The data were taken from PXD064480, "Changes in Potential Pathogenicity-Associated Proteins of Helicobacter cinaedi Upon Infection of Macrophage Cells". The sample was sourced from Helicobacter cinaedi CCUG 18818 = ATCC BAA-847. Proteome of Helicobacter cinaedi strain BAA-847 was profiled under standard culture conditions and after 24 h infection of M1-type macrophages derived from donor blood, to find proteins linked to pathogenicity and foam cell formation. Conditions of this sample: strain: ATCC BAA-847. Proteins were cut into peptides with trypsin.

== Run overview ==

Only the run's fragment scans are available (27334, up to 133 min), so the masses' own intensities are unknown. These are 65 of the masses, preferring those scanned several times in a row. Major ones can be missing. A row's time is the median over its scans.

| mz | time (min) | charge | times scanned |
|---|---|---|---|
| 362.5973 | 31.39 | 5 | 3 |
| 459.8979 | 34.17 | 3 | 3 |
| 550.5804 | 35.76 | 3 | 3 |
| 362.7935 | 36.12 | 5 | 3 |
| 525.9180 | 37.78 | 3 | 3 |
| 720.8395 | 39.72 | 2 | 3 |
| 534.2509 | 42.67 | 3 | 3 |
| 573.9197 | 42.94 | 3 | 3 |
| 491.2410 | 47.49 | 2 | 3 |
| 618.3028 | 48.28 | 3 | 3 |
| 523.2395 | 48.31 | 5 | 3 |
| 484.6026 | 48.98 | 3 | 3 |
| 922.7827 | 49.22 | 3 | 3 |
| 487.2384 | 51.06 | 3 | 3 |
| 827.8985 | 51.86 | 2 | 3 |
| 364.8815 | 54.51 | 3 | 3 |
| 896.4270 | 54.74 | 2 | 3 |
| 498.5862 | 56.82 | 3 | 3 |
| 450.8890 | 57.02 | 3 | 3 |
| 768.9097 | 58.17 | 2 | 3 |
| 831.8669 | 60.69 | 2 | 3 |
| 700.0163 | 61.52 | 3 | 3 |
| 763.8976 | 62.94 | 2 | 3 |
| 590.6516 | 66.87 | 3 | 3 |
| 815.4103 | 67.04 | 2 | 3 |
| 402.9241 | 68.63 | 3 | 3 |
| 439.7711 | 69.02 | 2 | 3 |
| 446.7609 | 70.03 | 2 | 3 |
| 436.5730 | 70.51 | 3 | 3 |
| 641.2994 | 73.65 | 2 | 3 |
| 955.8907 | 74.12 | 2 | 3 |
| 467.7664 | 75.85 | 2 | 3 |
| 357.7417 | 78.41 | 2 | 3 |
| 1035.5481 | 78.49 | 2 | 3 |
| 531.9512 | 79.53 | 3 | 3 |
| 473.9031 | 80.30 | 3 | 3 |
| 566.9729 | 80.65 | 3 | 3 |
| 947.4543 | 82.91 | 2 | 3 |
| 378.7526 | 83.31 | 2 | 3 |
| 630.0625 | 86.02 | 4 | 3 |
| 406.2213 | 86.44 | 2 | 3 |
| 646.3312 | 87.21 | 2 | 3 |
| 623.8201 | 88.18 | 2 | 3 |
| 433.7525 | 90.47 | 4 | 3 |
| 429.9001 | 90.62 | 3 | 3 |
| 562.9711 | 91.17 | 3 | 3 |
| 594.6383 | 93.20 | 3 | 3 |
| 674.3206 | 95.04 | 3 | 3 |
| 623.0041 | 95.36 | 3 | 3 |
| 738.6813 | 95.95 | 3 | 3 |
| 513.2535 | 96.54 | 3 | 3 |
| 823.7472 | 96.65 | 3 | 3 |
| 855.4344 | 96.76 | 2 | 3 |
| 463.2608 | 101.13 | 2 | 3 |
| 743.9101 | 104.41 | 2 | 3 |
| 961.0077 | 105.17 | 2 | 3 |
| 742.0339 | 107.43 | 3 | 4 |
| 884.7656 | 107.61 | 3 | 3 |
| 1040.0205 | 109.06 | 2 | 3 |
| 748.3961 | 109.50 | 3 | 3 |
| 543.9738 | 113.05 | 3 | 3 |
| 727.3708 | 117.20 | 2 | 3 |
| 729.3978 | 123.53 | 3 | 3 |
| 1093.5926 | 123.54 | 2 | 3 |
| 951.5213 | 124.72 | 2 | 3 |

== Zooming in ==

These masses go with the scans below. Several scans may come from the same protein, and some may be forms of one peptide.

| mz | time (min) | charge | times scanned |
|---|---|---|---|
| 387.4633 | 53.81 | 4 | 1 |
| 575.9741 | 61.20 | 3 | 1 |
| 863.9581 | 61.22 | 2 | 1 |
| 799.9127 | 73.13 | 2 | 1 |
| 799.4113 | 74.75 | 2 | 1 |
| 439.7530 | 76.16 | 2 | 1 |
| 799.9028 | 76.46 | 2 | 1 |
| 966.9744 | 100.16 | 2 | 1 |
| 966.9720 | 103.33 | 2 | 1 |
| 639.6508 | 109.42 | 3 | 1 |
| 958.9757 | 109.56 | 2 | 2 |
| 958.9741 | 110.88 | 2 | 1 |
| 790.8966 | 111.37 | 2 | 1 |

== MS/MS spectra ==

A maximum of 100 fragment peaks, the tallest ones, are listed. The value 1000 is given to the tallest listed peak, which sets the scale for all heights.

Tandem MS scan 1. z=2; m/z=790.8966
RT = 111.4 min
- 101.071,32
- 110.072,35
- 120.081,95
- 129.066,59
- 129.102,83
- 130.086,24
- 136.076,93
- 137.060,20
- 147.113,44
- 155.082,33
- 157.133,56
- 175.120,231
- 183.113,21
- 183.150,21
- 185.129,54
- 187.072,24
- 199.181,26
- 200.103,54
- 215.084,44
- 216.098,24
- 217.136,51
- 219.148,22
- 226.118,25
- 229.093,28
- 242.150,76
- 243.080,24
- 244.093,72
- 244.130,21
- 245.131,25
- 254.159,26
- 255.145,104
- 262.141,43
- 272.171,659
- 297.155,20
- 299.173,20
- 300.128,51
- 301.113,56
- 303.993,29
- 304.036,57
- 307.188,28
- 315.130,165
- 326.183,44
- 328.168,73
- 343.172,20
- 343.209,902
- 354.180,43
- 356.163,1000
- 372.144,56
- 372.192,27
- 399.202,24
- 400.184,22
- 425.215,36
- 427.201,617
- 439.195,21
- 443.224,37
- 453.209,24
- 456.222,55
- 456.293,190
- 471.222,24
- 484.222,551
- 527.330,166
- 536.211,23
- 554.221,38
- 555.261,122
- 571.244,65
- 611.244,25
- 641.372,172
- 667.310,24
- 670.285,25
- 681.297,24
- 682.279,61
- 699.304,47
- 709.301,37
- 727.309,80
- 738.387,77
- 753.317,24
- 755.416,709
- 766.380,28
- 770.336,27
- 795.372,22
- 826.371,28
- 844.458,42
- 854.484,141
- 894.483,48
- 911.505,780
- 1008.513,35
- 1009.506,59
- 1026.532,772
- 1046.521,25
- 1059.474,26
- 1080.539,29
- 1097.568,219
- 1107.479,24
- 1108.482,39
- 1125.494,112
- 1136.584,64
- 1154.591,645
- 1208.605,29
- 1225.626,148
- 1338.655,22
Leading candidate: C(pyrocam)VLAGADGVNNAIAPR (confidence 75%) / something unlisted (confidence 25%)
Source protein: Outer membrane protein (HCBAA847_0796, A0AAI8MLX4), if the peptide is right
Matched peaks: {"internal-AG-CO": 101.071, "internal-AG": 129.066, "internal-LA-CO": 157.133, "y1": 175.120, "internal-LA": 185.129, "internal-AD": 187.072, "internal-AGA": 200.103, "a2": 215.084, "internal-NN": 229.093, "internal-LAG": 242.150, "b2": 243.080, "internal-GAD": 244.093, "y2-H2O": 254.159, "y2-NH3": 255.145, "y2": 272.171, "internal-NAI": 299.173, "internal-NNA": 300.128, "internal-GADG": 301.113, "internal-AGAD": 315.130, "y3-NH3": 326.183, "a3": 328.168, "y3": 343.209, "b3": 356.163, "internal-VNNA": 399.202, "b4": 427.201, "y4": 456.293, "b5": 484.222, "y5": 527.330, "b6": 555.261, "y6": 641.372, "b7": 670.285, "b8-H2O": 709.301, "b8": 727.309, "y7-NH3": 738.387, "y7": 755.416, "b9": 826.371, "y8": 854.484, "y9-NH3": 894.483, "y9": 911.505, "y10-H2O": 1008.513, "y10-NH3": 1009.506, "y10": 1026.532, "y11-NH3": 1080.539, "y11": 1097.568, "b12-H2O": 1107.479, "b12-NH3": 1108.482, "b12": 1125.494, "y12-H2O": 1136.584, "y12": 1154.591, "y13-NH3": 1208.605, "y13": 1225.626}

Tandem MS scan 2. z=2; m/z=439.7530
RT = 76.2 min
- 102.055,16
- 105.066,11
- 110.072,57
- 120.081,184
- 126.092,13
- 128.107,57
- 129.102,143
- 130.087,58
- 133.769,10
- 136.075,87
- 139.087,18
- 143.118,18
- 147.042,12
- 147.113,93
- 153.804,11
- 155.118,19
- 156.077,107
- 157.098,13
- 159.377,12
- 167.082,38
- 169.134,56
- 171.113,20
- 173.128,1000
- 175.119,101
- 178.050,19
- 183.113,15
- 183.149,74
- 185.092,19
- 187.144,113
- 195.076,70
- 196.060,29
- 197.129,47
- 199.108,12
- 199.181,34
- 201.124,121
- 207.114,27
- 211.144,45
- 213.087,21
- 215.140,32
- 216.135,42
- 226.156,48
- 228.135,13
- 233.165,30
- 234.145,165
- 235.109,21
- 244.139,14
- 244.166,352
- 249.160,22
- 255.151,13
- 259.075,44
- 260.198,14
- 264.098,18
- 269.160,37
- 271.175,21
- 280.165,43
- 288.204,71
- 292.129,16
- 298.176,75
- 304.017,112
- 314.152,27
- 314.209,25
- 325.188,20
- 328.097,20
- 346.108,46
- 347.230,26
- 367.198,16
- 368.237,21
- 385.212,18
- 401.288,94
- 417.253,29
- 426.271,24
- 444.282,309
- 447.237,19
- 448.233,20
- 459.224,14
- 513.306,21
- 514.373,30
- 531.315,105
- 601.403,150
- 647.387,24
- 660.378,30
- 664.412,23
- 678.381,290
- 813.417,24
Leading candidate: SIFSPLSK (confidence 99%)
Source protein: Phosphate transport system permease protein PstA (HCBAA847_0466, A0AAI8MLD5)
Matched peaks: {"Imm-F": 120.081, "y1-H2O": 129.102, "y1-NH3": 130.087, "y1": 147.113, "internal-SP-CO": 157.098, "internal-SP-H2O": 167.082, "a2": 173.128, "b2-H2O": 183.113, "internal-PL-CO": 183.149, "internal-SP": 185.092, "b2": 201.124, "internal-FS-CO": 207.114, "internal-PL": 211.144, "y2-H2O": 216.135, "y2": 234.145, "internal-FS": 235.109, "internal-SPL-H2O": 280.165, "internal-SPL": 298.176, "y3": 347.230, "y4-H2O": 426.271, "y4": 444.282, "y5-H2O": 513.306, "y5": 531.315, "y6-H2O": 660.378, "y6": 678.381}

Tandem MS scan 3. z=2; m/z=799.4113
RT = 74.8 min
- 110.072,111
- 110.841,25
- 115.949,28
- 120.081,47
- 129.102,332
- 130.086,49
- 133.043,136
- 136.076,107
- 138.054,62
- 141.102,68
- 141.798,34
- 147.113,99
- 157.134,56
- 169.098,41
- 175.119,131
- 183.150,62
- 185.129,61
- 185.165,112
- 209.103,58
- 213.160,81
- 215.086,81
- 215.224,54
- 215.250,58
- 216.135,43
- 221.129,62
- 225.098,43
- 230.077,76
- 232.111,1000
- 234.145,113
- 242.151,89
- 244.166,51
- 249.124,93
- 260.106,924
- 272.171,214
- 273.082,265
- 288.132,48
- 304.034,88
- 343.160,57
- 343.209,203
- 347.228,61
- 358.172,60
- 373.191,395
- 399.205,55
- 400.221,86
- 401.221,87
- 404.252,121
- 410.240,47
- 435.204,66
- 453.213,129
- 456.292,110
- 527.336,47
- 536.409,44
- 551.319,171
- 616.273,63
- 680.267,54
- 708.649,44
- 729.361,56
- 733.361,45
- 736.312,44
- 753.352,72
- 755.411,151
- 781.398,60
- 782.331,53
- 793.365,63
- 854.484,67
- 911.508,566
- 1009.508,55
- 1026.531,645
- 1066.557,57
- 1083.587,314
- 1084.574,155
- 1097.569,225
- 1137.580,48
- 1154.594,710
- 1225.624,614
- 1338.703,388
Leading candidate: C(cam)VLAGADGVNNAIAPR (confidence 99%)
Source protein: Outer membrane protein (HCBAA847_0796, A0AAI8MLX4)
Matched peaks: {"a1": 133.043, "internal-AP-CO": 141.102, "internal-LA-CO": 157.134, "internal-AP": 169.098, "y1": 175.119, "internal-LA": 185.129, "internal-VL-CO": 185.165, "internal-VL": 213.160, "a2": 232.111, "internal-LAG": 242.151, "b2": 260.106, "y2": 272.171, "internal-ADGV": 343.160, "y3": 343.209, "b3": 373.191, "y4": 456.292, "y7": 755.411, "y8": 854.484, "y9": 911.508, "y10-NH3": 1009.508, "y10": 1026.531, "y11": 1097.569, "y12": 1154.594, "y13": 1225.624, "y14": 1338.703}

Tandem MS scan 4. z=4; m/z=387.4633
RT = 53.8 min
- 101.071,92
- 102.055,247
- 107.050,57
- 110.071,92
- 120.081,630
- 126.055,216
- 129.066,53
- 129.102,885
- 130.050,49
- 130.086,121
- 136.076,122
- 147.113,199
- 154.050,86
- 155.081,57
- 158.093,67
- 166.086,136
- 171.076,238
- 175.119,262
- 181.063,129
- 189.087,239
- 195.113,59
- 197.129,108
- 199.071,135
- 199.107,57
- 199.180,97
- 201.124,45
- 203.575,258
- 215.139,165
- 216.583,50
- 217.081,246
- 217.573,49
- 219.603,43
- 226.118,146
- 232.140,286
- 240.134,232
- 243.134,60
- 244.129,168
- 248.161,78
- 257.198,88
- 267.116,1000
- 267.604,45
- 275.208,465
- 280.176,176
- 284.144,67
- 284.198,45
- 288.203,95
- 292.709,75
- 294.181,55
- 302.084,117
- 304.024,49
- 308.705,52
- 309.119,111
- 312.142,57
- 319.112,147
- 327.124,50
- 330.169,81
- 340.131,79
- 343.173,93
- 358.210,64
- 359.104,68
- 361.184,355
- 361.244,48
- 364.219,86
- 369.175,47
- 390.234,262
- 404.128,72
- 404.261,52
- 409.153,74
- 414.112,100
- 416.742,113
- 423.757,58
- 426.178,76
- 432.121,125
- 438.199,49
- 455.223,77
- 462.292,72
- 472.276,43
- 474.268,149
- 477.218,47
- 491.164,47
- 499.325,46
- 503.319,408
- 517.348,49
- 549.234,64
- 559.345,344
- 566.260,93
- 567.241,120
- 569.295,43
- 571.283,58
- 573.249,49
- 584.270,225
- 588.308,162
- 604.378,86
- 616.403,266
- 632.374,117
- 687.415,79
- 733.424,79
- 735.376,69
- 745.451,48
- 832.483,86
Leading candidate: ESQKELSEILDKK (confidence 99%)
Source protein: Outer membrane protein (HCBAA847_0796, A0AAI8MLX4)
Matched peaks: {"Imm-Q": 101.071, "a1": 102.055, "y1-H2O": 129.102, "y1-NH3": 130.086, "y1": 147.113, "a2": 189.087, "b2-H2O": 199.071, "b2": 217.081, "y2-H2O": 257.198, "y2": 275.208, "y5 2+": 308.705, "internal-ELS": 330.169, "y6-H2O 2+": 364.219, "y3": 390.234, "y7 2+": 416.742, "b4-H2O": 455.223, "y4": 503.319, "b5-H2O": 584.270, "y5": 616.403, "y6": 745.451, "y7": 832.483}

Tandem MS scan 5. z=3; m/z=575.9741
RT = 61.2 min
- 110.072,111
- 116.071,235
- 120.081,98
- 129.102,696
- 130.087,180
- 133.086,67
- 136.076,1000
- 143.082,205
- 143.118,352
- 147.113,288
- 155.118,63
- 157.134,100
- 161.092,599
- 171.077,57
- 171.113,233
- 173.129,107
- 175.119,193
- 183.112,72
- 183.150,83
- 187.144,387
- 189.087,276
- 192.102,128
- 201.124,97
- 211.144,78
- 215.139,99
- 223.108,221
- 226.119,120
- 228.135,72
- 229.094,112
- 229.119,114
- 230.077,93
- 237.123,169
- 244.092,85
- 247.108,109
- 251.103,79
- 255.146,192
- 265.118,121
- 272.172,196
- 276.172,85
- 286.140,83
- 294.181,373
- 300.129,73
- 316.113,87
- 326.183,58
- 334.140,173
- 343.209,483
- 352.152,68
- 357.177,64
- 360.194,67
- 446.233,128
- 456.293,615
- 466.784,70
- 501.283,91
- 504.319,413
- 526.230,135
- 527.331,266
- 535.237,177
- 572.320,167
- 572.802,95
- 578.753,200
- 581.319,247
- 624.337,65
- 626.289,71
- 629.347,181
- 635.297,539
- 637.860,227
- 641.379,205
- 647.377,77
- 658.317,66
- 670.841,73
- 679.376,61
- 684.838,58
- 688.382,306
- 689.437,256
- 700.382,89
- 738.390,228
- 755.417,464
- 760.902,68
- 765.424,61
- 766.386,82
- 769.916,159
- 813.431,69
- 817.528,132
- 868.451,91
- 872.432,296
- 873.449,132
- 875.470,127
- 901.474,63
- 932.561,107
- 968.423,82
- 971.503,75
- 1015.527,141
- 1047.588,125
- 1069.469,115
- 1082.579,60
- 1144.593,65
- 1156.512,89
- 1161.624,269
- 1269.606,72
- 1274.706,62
Relative to scan 3, this peptide measures about 128.09 Da heavier. Recurring here: that scan's y1, y2, y3, y4 and y7. Moved by the same mass: scan 3's b3 to 501.283 (b4 here).
Leading candidate: KC(cam)VLAGADGVNNAIAPR (confidence 99%)
Source protein: Outer membrane protein (HCBAA847_0796, A0AAI8MLX4)
Matched peaks: {"y1": 175.119, "internal-GAD": 244.092, "y2-NH3": 255.146, "y2": 272.172, "internal-NNA": 300.129, "y3-NH3": 326.183, "y3": 343.209, "y4": 456.293, "b4": 501.283, "y5": 527.331, "b5": 572.320, "b6": 629.347, "y6": 641.379, "b7": 700.382, "y7-NH3": 738.390, "y7": 755.417, "b9": 872.432, "b10": 971.503}

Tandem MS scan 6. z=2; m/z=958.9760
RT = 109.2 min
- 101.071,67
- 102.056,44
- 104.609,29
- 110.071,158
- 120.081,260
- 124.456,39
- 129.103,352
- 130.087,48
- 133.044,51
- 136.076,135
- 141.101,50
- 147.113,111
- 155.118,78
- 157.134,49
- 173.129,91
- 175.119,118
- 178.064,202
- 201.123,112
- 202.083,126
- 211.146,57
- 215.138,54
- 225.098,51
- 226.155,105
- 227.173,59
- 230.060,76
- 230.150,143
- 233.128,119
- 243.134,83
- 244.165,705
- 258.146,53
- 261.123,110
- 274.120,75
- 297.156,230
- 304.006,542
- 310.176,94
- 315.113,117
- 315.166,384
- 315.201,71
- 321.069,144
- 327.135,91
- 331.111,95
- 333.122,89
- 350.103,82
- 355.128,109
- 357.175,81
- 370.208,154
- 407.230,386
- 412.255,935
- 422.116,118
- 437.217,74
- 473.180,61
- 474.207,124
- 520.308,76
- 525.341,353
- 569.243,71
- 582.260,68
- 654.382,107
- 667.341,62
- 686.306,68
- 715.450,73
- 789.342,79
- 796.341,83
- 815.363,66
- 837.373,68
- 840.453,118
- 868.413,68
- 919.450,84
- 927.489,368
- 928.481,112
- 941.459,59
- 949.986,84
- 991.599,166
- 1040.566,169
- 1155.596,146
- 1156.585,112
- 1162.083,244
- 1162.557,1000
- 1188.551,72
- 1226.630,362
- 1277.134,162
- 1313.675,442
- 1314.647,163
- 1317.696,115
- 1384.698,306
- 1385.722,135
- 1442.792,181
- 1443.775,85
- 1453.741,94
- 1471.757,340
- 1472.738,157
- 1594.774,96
Leading candidate: LSNMSASADISWELPAPK (confidence 99%)
Source protein: Outer membrane protein (HCBAA847_0796, A0AAI8MLX4)
Matched peaks: {"Imm-E": 102.056, "y1-H2O": 129.103, "y1-NH3": 130.087, "y1": 147.113, "a2": 173.129, "b2": 201.123, "y2-H2O": 226.155, "y2": 244.165, "b3-H2O": 297.156, "internal-SNM-H2O": 315.113, "b3": 315.166, "y3": 315.201, "internal-SNM": 333.122, "y4": 412.255, "y5": 525.341, "y6": 654.382, "y7": 840.453, "y8": 927.489, "parent-H2O 2+": 949.986, "y9": 1040.566, "y10": 1155.596, "y11": 1226.630, "y12": 1313.675, "y13": 1384.698, "y14-H2O": 1453.741, "y14": 1471.757}

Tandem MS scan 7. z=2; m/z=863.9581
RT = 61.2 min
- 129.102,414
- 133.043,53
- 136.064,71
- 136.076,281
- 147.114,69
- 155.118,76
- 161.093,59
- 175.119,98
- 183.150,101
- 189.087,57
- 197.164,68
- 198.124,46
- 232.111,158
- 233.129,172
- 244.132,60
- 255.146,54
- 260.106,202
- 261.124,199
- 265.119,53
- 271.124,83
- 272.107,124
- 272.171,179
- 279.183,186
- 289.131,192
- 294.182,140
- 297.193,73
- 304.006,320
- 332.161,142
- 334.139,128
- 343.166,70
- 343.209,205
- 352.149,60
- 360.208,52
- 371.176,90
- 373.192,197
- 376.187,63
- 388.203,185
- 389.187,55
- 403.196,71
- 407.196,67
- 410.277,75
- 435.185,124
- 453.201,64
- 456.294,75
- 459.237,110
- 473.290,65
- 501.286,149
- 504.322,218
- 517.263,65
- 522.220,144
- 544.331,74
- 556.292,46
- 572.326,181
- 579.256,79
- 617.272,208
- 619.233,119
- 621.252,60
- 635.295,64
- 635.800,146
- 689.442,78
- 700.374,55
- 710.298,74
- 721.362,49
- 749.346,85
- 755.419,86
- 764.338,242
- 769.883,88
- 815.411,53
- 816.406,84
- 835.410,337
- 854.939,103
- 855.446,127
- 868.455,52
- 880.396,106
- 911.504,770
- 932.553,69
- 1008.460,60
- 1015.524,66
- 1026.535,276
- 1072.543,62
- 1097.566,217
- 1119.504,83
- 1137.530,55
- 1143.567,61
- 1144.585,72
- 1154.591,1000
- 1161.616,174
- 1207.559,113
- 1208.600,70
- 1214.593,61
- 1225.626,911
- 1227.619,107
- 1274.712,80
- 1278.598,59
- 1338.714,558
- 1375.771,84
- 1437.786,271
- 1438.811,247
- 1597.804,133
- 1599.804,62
Leading candidate: KC(cam)VLAGADGVNNAIAPR picked at isotope +1 (confidence 99%)
Source protein: Outer membrane protein (HCBAA847_0796, A0AAI8MLX4)
Matched peaks: {"Imm-C(cam)": 133.043, "y1": 175.119, "internal-C(cam)V-CO": 232.111, "y2-NH3": 255.146, "internal-C(cam)V": 260.106, "b2-H2O": 271.124, "b2-NH3": 272.107, "y2": 272.171, "b2": 289.131, "y3": 343.209, "a3": 360.208, "b3-NH3": 371.176, "internal-C(cam)VL": 373.192, "b3": 388.203, "y4": 456.294, "a4": 473.290, "b4": 501.286, "a5": 544.331, "b5": 572.326, "b7": 700.374, "y7": 755.419, "b8": 815.411, "parent-NH3 2+": 854.939, "parent-NH3 2+ M+1": 855.446, "y9": 911.504, "y10": 1026.535, "y11": 1097.566, "y12": 1154.591, "y13-NH3": 1208.600, "y13": 1225.626, "y14": 1338.714, "y15": 1437.786, "y16": 1597.804}

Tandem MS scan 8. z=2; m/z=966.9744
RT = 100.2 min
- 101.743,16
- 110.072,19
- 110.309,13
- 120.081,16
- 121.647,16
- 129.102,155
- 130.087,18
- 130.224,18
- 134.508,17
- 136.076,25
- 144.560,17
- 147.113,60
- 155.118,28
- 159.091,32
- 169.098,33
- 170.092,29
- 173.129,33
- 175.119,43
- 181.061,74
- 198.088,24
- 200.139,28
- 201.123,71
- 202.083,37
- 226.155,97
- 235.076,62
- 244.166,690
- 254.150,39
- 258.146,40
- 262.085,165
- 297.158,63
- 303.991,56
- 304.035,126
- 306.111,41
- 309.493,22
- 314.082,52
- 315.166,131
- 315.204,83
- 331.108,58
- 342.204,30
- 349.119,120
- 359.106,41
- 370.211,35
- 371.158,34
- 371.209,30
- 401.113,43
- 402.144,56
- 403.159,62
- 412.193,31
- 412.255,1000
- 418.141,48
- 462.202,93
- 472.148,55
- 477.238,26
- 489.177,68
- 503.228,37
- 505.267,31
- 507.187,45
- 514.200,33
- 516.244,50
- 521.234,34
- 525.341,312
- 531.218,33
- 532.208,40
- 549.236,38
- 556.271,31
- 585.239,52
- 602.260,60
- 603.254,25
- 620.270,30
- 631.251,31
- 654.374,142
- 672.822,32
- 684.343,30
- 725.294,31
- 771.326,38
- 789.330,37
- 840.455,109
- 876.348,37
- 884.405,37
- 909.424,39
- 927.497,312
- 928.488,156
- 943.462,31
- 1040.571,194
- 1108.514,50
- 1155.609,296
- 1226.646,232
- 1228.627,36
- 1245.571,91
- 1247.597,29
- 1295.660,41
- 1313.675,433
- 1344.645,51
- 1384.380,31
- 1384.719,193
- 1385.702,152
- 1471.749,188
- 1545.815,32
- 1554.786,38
Relative to scan 6, this peptide measures about 16.00 Da heavier. The peaks in common include that scan's y7, y8, y9, y10, y11, y12, y13 and y14.
Leading candidate: LSNM(ox)SASADISWELPAPK (confidence 99%)
Source protein: Outer membrane protein (HCBAA847_0796, A0AAI8MLX4)
Matched peaks: {"y1-H2O": 129.102, "y1-NH3": 130.087, "y1": 147.113, "Imm-W": 159.091, "internal-PA": 169.098, "a2": 173.129, "b2": 201.123, "internal-SN": 202.083, "y2-H2O": 226.155, "internal-M(ox)S": 235.076, "y2": 244.166, "internal-NM(ox)": 262.085, "b3-H2O": 297.158, "internal-M(ox)SA": 306.111, "b3": 315.166, "y3": 315.204, "internal-SNM(ox)-H2O": 331.108, "internal-SNM(ox)": 349.119, "internal-SWE": 403.159, "y4": 412.255, "b4": 462.202, "internal-ISWE": 516.244, "y5": 525.341, "b5-H2O": 531.218, "b5-NH3": 532.208, "b5": 549.236, "b6-CH4SO": 556.271, "b6-H2O": 602.260, "b6-NH3": 603.254, "b6": 620.270, "y6": 654.374, "y13-NH3 2+": 684.343, "y7": 840.455, "b9-NH3": 876.348, "y8": 927.497, "y9": 1040.571, "y10": 1155.609, "y11": 1226.646, "y12-H2O": 1295.660, "y12": 1313.675, "y13": 1384.719, "y14": 1471.749, "y15-CH4SO": 1554.786}

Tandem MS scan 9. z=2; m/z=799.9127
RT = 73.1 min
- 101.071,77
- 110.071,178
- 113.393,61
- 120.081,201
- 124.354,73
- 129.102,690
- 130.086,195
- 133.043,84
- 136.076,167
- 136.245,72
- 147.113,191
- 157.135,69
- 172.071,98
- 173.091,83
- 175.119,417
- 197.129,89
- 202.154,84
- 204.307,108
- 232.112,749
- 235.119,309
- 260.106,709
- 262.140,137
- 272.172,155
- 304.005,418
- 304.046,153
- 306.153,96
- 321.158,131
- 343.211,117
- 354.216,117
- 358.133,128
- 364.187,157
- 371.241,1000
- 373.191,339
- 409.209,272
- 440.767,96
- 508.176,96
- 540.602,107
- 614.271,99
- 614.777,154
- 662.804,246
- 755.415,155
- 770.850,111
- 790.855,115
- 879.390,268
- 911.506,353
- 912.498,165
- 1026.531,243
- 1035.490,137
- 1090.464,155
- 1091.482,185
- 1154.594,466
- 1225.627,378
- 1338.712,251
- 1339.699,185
Leading candidate: C(cam)VLAGADGVNNAIAPR picked at isotope +1 (confidence 99%)
Source protein: Outer membrane protein (HCBAA847_0796, A0AAI8MLX4)
Matched peaks: {"a1": 133.043, "y1": 175.119, "a2": 232.112, "b2": 260.106, "y2": 272.172, "y3": 343.211, "b3": 373.191, "y7": 755.415, "y9": 911.506, "y10": 1026.531, "y12": 1154.594, "y13": 1225.627, "y14": 1338.712}

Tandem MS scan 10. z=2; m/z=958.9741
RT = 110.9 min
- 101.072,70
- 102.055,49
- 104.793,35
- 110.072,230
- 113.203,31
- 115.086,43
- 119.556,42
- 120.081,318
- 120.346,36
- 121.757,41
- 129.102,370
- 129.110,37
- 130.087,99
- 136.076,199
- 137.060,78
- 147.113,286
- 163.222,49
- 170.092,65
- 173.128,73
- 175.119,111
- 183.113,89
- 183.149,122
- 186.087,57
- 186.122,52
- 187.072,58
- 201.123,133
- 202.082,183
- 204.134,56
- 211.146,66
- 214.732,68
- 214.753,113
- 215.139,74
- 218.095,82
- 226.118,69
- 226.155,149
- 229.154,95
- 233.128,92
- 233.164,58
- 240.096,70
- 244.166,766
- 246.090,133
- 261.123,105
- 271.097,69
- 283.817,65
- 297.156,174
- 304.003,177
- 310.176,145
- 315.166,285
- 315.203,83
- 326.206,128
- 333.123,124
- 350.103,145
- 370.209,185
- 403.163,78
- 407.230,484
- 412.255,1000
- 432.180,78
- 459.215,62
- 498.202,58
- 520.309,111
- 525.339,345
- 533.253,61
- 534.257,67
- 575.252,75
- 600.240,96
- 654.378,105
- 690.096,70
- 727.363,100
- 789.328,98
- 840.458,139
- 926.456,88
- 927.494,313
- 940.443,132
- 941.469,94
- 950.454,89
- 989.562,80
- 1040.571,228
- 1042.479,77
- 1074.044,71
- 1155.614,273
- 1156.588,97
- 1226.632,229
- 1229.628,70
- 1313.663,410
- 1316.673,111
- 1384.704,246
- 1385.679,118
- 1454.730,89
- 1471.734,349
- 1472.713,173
Same precursor as scan 6, but 2 min later. The peaks in common include that scan's y7, y8, y9, y10, y11, y12, y13 and y14.
Leading candidate: LSNMSASADISWELPAPK (confidence 99%)
Source protein: Outer membrane protein (HCBAA847_0796, A0AAI8MLX4)
Matched peaks: {"Imm-E": 102.055, "y1-H2O": 129.102, "y1-NH3": 130.087, "y1": 147.113, "a2": 173.128, "b2-H2O": 183.113, "internal-AD": 187.072, "b2": 201.123, "internal-SN": 202.082, "internal-NM-CO": 218.095, "y2-H2O": 226.155, "y2": 244.166, "internal-NM": 246.090, "b3-H2O": 297.156, "b3": 315.166, "y3": 315.203, "internal-SNM": 333.123, "internal-SWE": 403.163, "y4": 412.255, "y5": 525.339, "y6": 654.378, "y14-H2O 2+": 727.363, "y7": 840.458, "y8": 927.494, "parent-NH3 2+": 950.454, "y9": 1040.571, "y10": 1155.614, "y11": 1226.632, "y12": 1313.663, "y13": 1384.704, "y14-NH3": 1454.730, "y14": 1471.734}

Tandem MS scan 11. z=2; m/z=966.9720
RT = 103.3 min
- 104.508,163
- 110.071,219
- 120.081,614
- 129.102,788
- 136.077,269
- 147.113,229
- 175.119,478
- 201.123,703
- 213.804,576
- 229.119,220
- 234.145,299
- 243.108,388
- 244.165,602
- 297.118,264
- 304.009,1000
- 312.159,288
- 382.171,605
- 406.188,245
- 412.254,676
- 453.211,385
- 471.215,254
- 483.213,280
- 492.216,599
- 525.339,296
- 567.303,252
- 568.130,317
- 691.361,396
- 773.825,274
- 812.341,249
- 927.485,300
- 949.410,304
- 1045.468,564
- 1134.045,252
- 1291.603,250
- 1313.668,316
Same precursor as scan 8, but 3 min later. The peaks in common include that scan's b2, y1, y2, y4, y5, y8 and y12.
Leading candidate: LSNM(ox)SASADISWELPAPK (confidence 90%)
Source protein: Outer membrane protein (HCBAA847_0796, A0AAI8MLX4)
Matched peaks: {"y1-H2O": 129.102, "y1": 147.113, "b2": 201.123, "y2": 244.165, "y4": 412.254, "y5": 525.339, "y8": 927.485, "y12": 1313.668}

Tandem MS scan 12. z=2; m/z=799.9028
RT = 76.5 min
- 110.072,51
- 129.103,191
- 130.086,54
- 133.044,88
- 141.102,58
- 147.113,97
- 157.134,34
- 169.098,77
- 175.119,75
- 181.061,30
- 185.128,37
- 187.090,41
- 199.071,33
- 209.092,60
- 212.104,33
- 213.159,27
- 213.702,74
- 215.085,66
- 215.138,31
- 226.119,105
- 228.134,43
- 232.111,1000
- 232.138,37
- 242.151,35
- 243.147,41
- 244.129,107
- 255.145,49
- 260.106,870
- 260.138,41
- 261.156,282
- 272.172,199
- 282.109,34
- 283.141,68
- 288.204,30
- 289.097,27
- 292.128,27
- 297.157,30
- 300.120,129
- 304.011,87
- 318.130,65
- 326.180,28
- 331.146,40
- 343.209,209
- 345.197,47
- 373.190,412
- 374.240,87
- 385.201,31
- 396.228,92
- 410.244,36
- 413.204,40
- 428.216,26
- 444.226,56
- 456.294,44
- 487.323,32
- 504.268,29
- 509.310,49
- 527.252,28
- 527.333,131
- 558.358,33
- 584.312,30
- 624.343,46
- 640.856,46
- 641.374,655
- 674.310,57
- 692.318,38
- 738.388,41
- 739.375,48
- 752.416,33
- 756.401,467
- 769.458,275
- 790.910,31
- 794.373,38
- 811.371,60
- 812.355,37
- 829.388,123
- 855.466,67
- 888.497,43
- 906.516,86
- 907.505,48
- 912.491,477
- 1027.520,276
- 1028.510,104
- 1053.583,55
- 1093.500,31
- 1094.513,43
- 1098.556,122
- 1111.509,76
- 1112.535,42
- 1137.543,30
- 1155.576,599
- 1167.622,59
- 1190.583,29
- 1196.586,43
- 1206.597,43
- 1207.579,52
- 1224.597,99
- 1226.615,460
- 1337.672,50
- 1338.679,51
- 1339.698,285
Compared with scan 3, the neutral mass is about 0.98 Da heavier. Shared peaks include that scan's b2, b3, y1, y2, y3 and y4. Shifted by that mass: that scan's y7 to 756.401, y8 to 855.466, y9 to 912.491, y10 to 1027.520, y11 to 1098.556.
Leading candidate: C(cam)VLAGADGVN(deam)NAIAPR (confidence 98%)
Source protein: Outer membrane protein (HCBAA847_0796, A0AAI8MLX4)
Matched peaks: {"a1": 133.044, "internal-AP-CO": 141.102, "internal-LA-CO": 157.134, "internal-AP": 169.098, "y1": 175.119, "internal-LA": 185.128, "internal-VL": 213.159, "a2": 232.111, "internal-LAG": 242.151, "y2-NH3": 255.145, "b2": 260.106, "y2": 272.172, "y3-NH3": 326.180, "y3": 343.209, "a3": 345.197, "b3": 373.190, "b4": 444.226, "y4": 456.294, "y5": 527.333, "y6-NH3": 624.343, "y6": 641.374, "y7-NH3": 739.375, "y7": 756.401, "y8": 855.466, "y9": 912.491, "y10": 1027.520, "y11": 1098.556, "y12": 1155.576, "y13": 1226.615, "y14": 1339.698}

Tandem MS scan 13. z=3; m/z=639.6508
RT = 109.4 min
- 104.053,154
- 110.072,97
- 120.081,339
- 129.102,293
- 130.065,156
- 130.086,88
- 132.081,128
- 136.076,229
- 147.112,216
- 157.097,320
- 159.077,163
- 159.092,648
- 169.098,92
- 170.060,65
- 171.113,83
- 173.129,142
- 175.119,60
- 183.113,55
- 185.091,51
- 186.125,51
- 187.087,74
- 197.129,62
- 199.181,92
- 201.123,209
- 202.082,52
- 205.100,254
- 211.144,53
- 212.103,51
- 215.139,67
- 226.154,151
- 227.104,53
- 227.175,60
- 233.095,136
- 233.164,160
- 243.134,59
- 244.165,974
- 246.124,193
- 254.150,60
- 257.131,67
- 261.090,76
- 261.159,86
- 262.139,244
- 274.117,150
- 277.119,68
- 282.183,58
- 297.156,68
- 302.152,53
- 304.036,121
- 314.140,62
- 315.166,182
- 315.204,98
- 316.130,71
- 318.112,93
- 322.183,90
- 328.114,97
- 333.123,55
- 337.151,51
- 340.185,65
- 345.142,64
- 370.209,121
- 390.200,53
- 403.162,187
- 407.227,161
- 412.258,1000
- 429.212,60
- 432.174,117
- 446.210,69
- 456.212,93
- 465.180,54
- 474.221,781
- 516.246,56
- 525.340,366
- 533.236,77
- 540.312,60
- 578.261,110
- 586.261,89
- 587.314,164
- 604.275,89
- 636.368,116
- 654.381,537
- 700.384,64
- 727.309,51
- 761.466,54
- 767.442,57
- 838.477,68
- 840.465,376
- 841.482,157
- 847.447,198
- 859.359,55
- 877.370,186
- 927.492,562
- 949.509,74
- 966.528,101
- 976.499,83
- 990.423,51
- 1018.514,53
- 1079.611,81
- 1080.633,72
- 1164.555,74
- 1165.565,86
The same neutral mass as scan 10, at another charge. The peaks in common include that scan's y1, y2, y3, y4, y5, y6, y7 and y8.
Leading candidate: LSNMSASADISWELPAPK (confidence 99%)
Source protein: Outer membrane protein (HCBAA847_0796, A0AAI8MLX4)
Matched peaks: {"Imm-M": 104.053, "y1-H2O": 129.102, "y1-NH3": 130.086, "y1": 147.112, "internal-SA": 159.077, "Imm-W": 159.092, "internal-PA": 169.098, "a2": 173.129, "b2-H2O": 183.113, "b2": 201.123, "internal-SN": 202.082, "internal-LP": 211.144, "internal-EL-CO": 215.139, "y2-H2O": 226.154, "internal-EL": 243.134, "y2": 244.165, "internal-SW-CO": 246.124, "internal-SW": 274.117, "internal-LPA": 282.183, "b3-H2O": 297.156, "b3": 315.166, "y3": 315.204, "internal-WE": 316.130, "internal-SNM": 333.123, "internal-ELP": 340.185, "internal-ASAD": 345.142, "internal-SWE": 403.162, "y4": 412.258, "internal-WEL": 429.212, "b4": 446.210, "internal-ISWE": 516.246, "y5": 525.340, "b5": 533.236, "b6-H2O": 586.261, "b6": 604.275, "y6-H2O": 636.368, "y6": 654.381, "y7": 840.465, "b9-H2O": 859.359, "b9": 877.370, "y8": 927.492}

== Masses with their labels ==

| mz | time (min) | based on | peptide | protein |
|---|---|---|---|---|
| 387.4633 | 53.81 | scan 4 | ESQKELSEILDKK | Outer membrane protein (A0AAI8MLX4) |
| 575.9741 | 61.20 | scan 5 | KC(cam)VLAGADGVNNAIAPR | Outer membrane protein (A0AAI8MLX4) |
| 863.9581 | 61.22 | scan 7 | KC(cam)VLAGADGVNNAIAPR picked at isotope +1 | Outer membrane protein (A0AAI8MLX4) |
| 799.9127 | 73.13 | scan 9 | C(cam)VLAGADGVNNAIAPR picked at isotope +1 | Outer membrane protein (A0AAI8MLX4) |
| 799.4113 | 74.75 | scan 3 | C(cam)VLAGADGVNNAIAPR | Outer membrane protein (A0AAI8MLX4) |
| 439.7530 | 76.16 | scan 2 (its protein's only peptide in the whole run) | SIFSPLSK | Phosphate transport system permease protein PstA (A0AAI8MLD5) (rests on one peptide) |
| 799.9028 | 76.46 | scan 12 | C(cam)VLAGADGVN(deam)NAIAPR | Outer membrane protein (A0AAI8MLX4) |
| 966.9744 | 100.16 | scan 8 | LSNM(ox)SASADISWELPAPK | Outer membrane protein (A0AAI8MLX4) |
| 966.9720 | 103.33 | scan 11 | LSNM(ox)SASADISWELPAPK | Outer membrane protein (A0AAI8MLX4) |
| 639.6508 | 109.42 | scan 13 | LSNMSASADISWELPAPK | Outer membrane protein (A0AAI8MLX4) |
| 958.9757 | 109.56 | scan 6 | LSNMSASADISWELPAPK | Outer membrane protein (A0AAI8MLX4) |
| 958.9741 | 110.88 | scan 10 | LSNMSASADISWELPAPK | Outer membrane protein (A0AAI8MLX4) |
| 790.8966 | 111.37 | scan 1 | C(pyrocam)VLAGADGVNNAIAPR (uncertain) | Outer membrane protein (A0AAI8MLX4), if the peptide is right |

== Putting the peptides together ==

- Scans 3, 4, 5, 6, 7, 8, 9, 10, 11, 12 and 13: 4 peptides of Outer membrane protein (HCBAA847_0796, A0AAI8MLX4). These scans cover residues 194-222 and 227-244 of its 259 residues. Scan 1 may belong here too.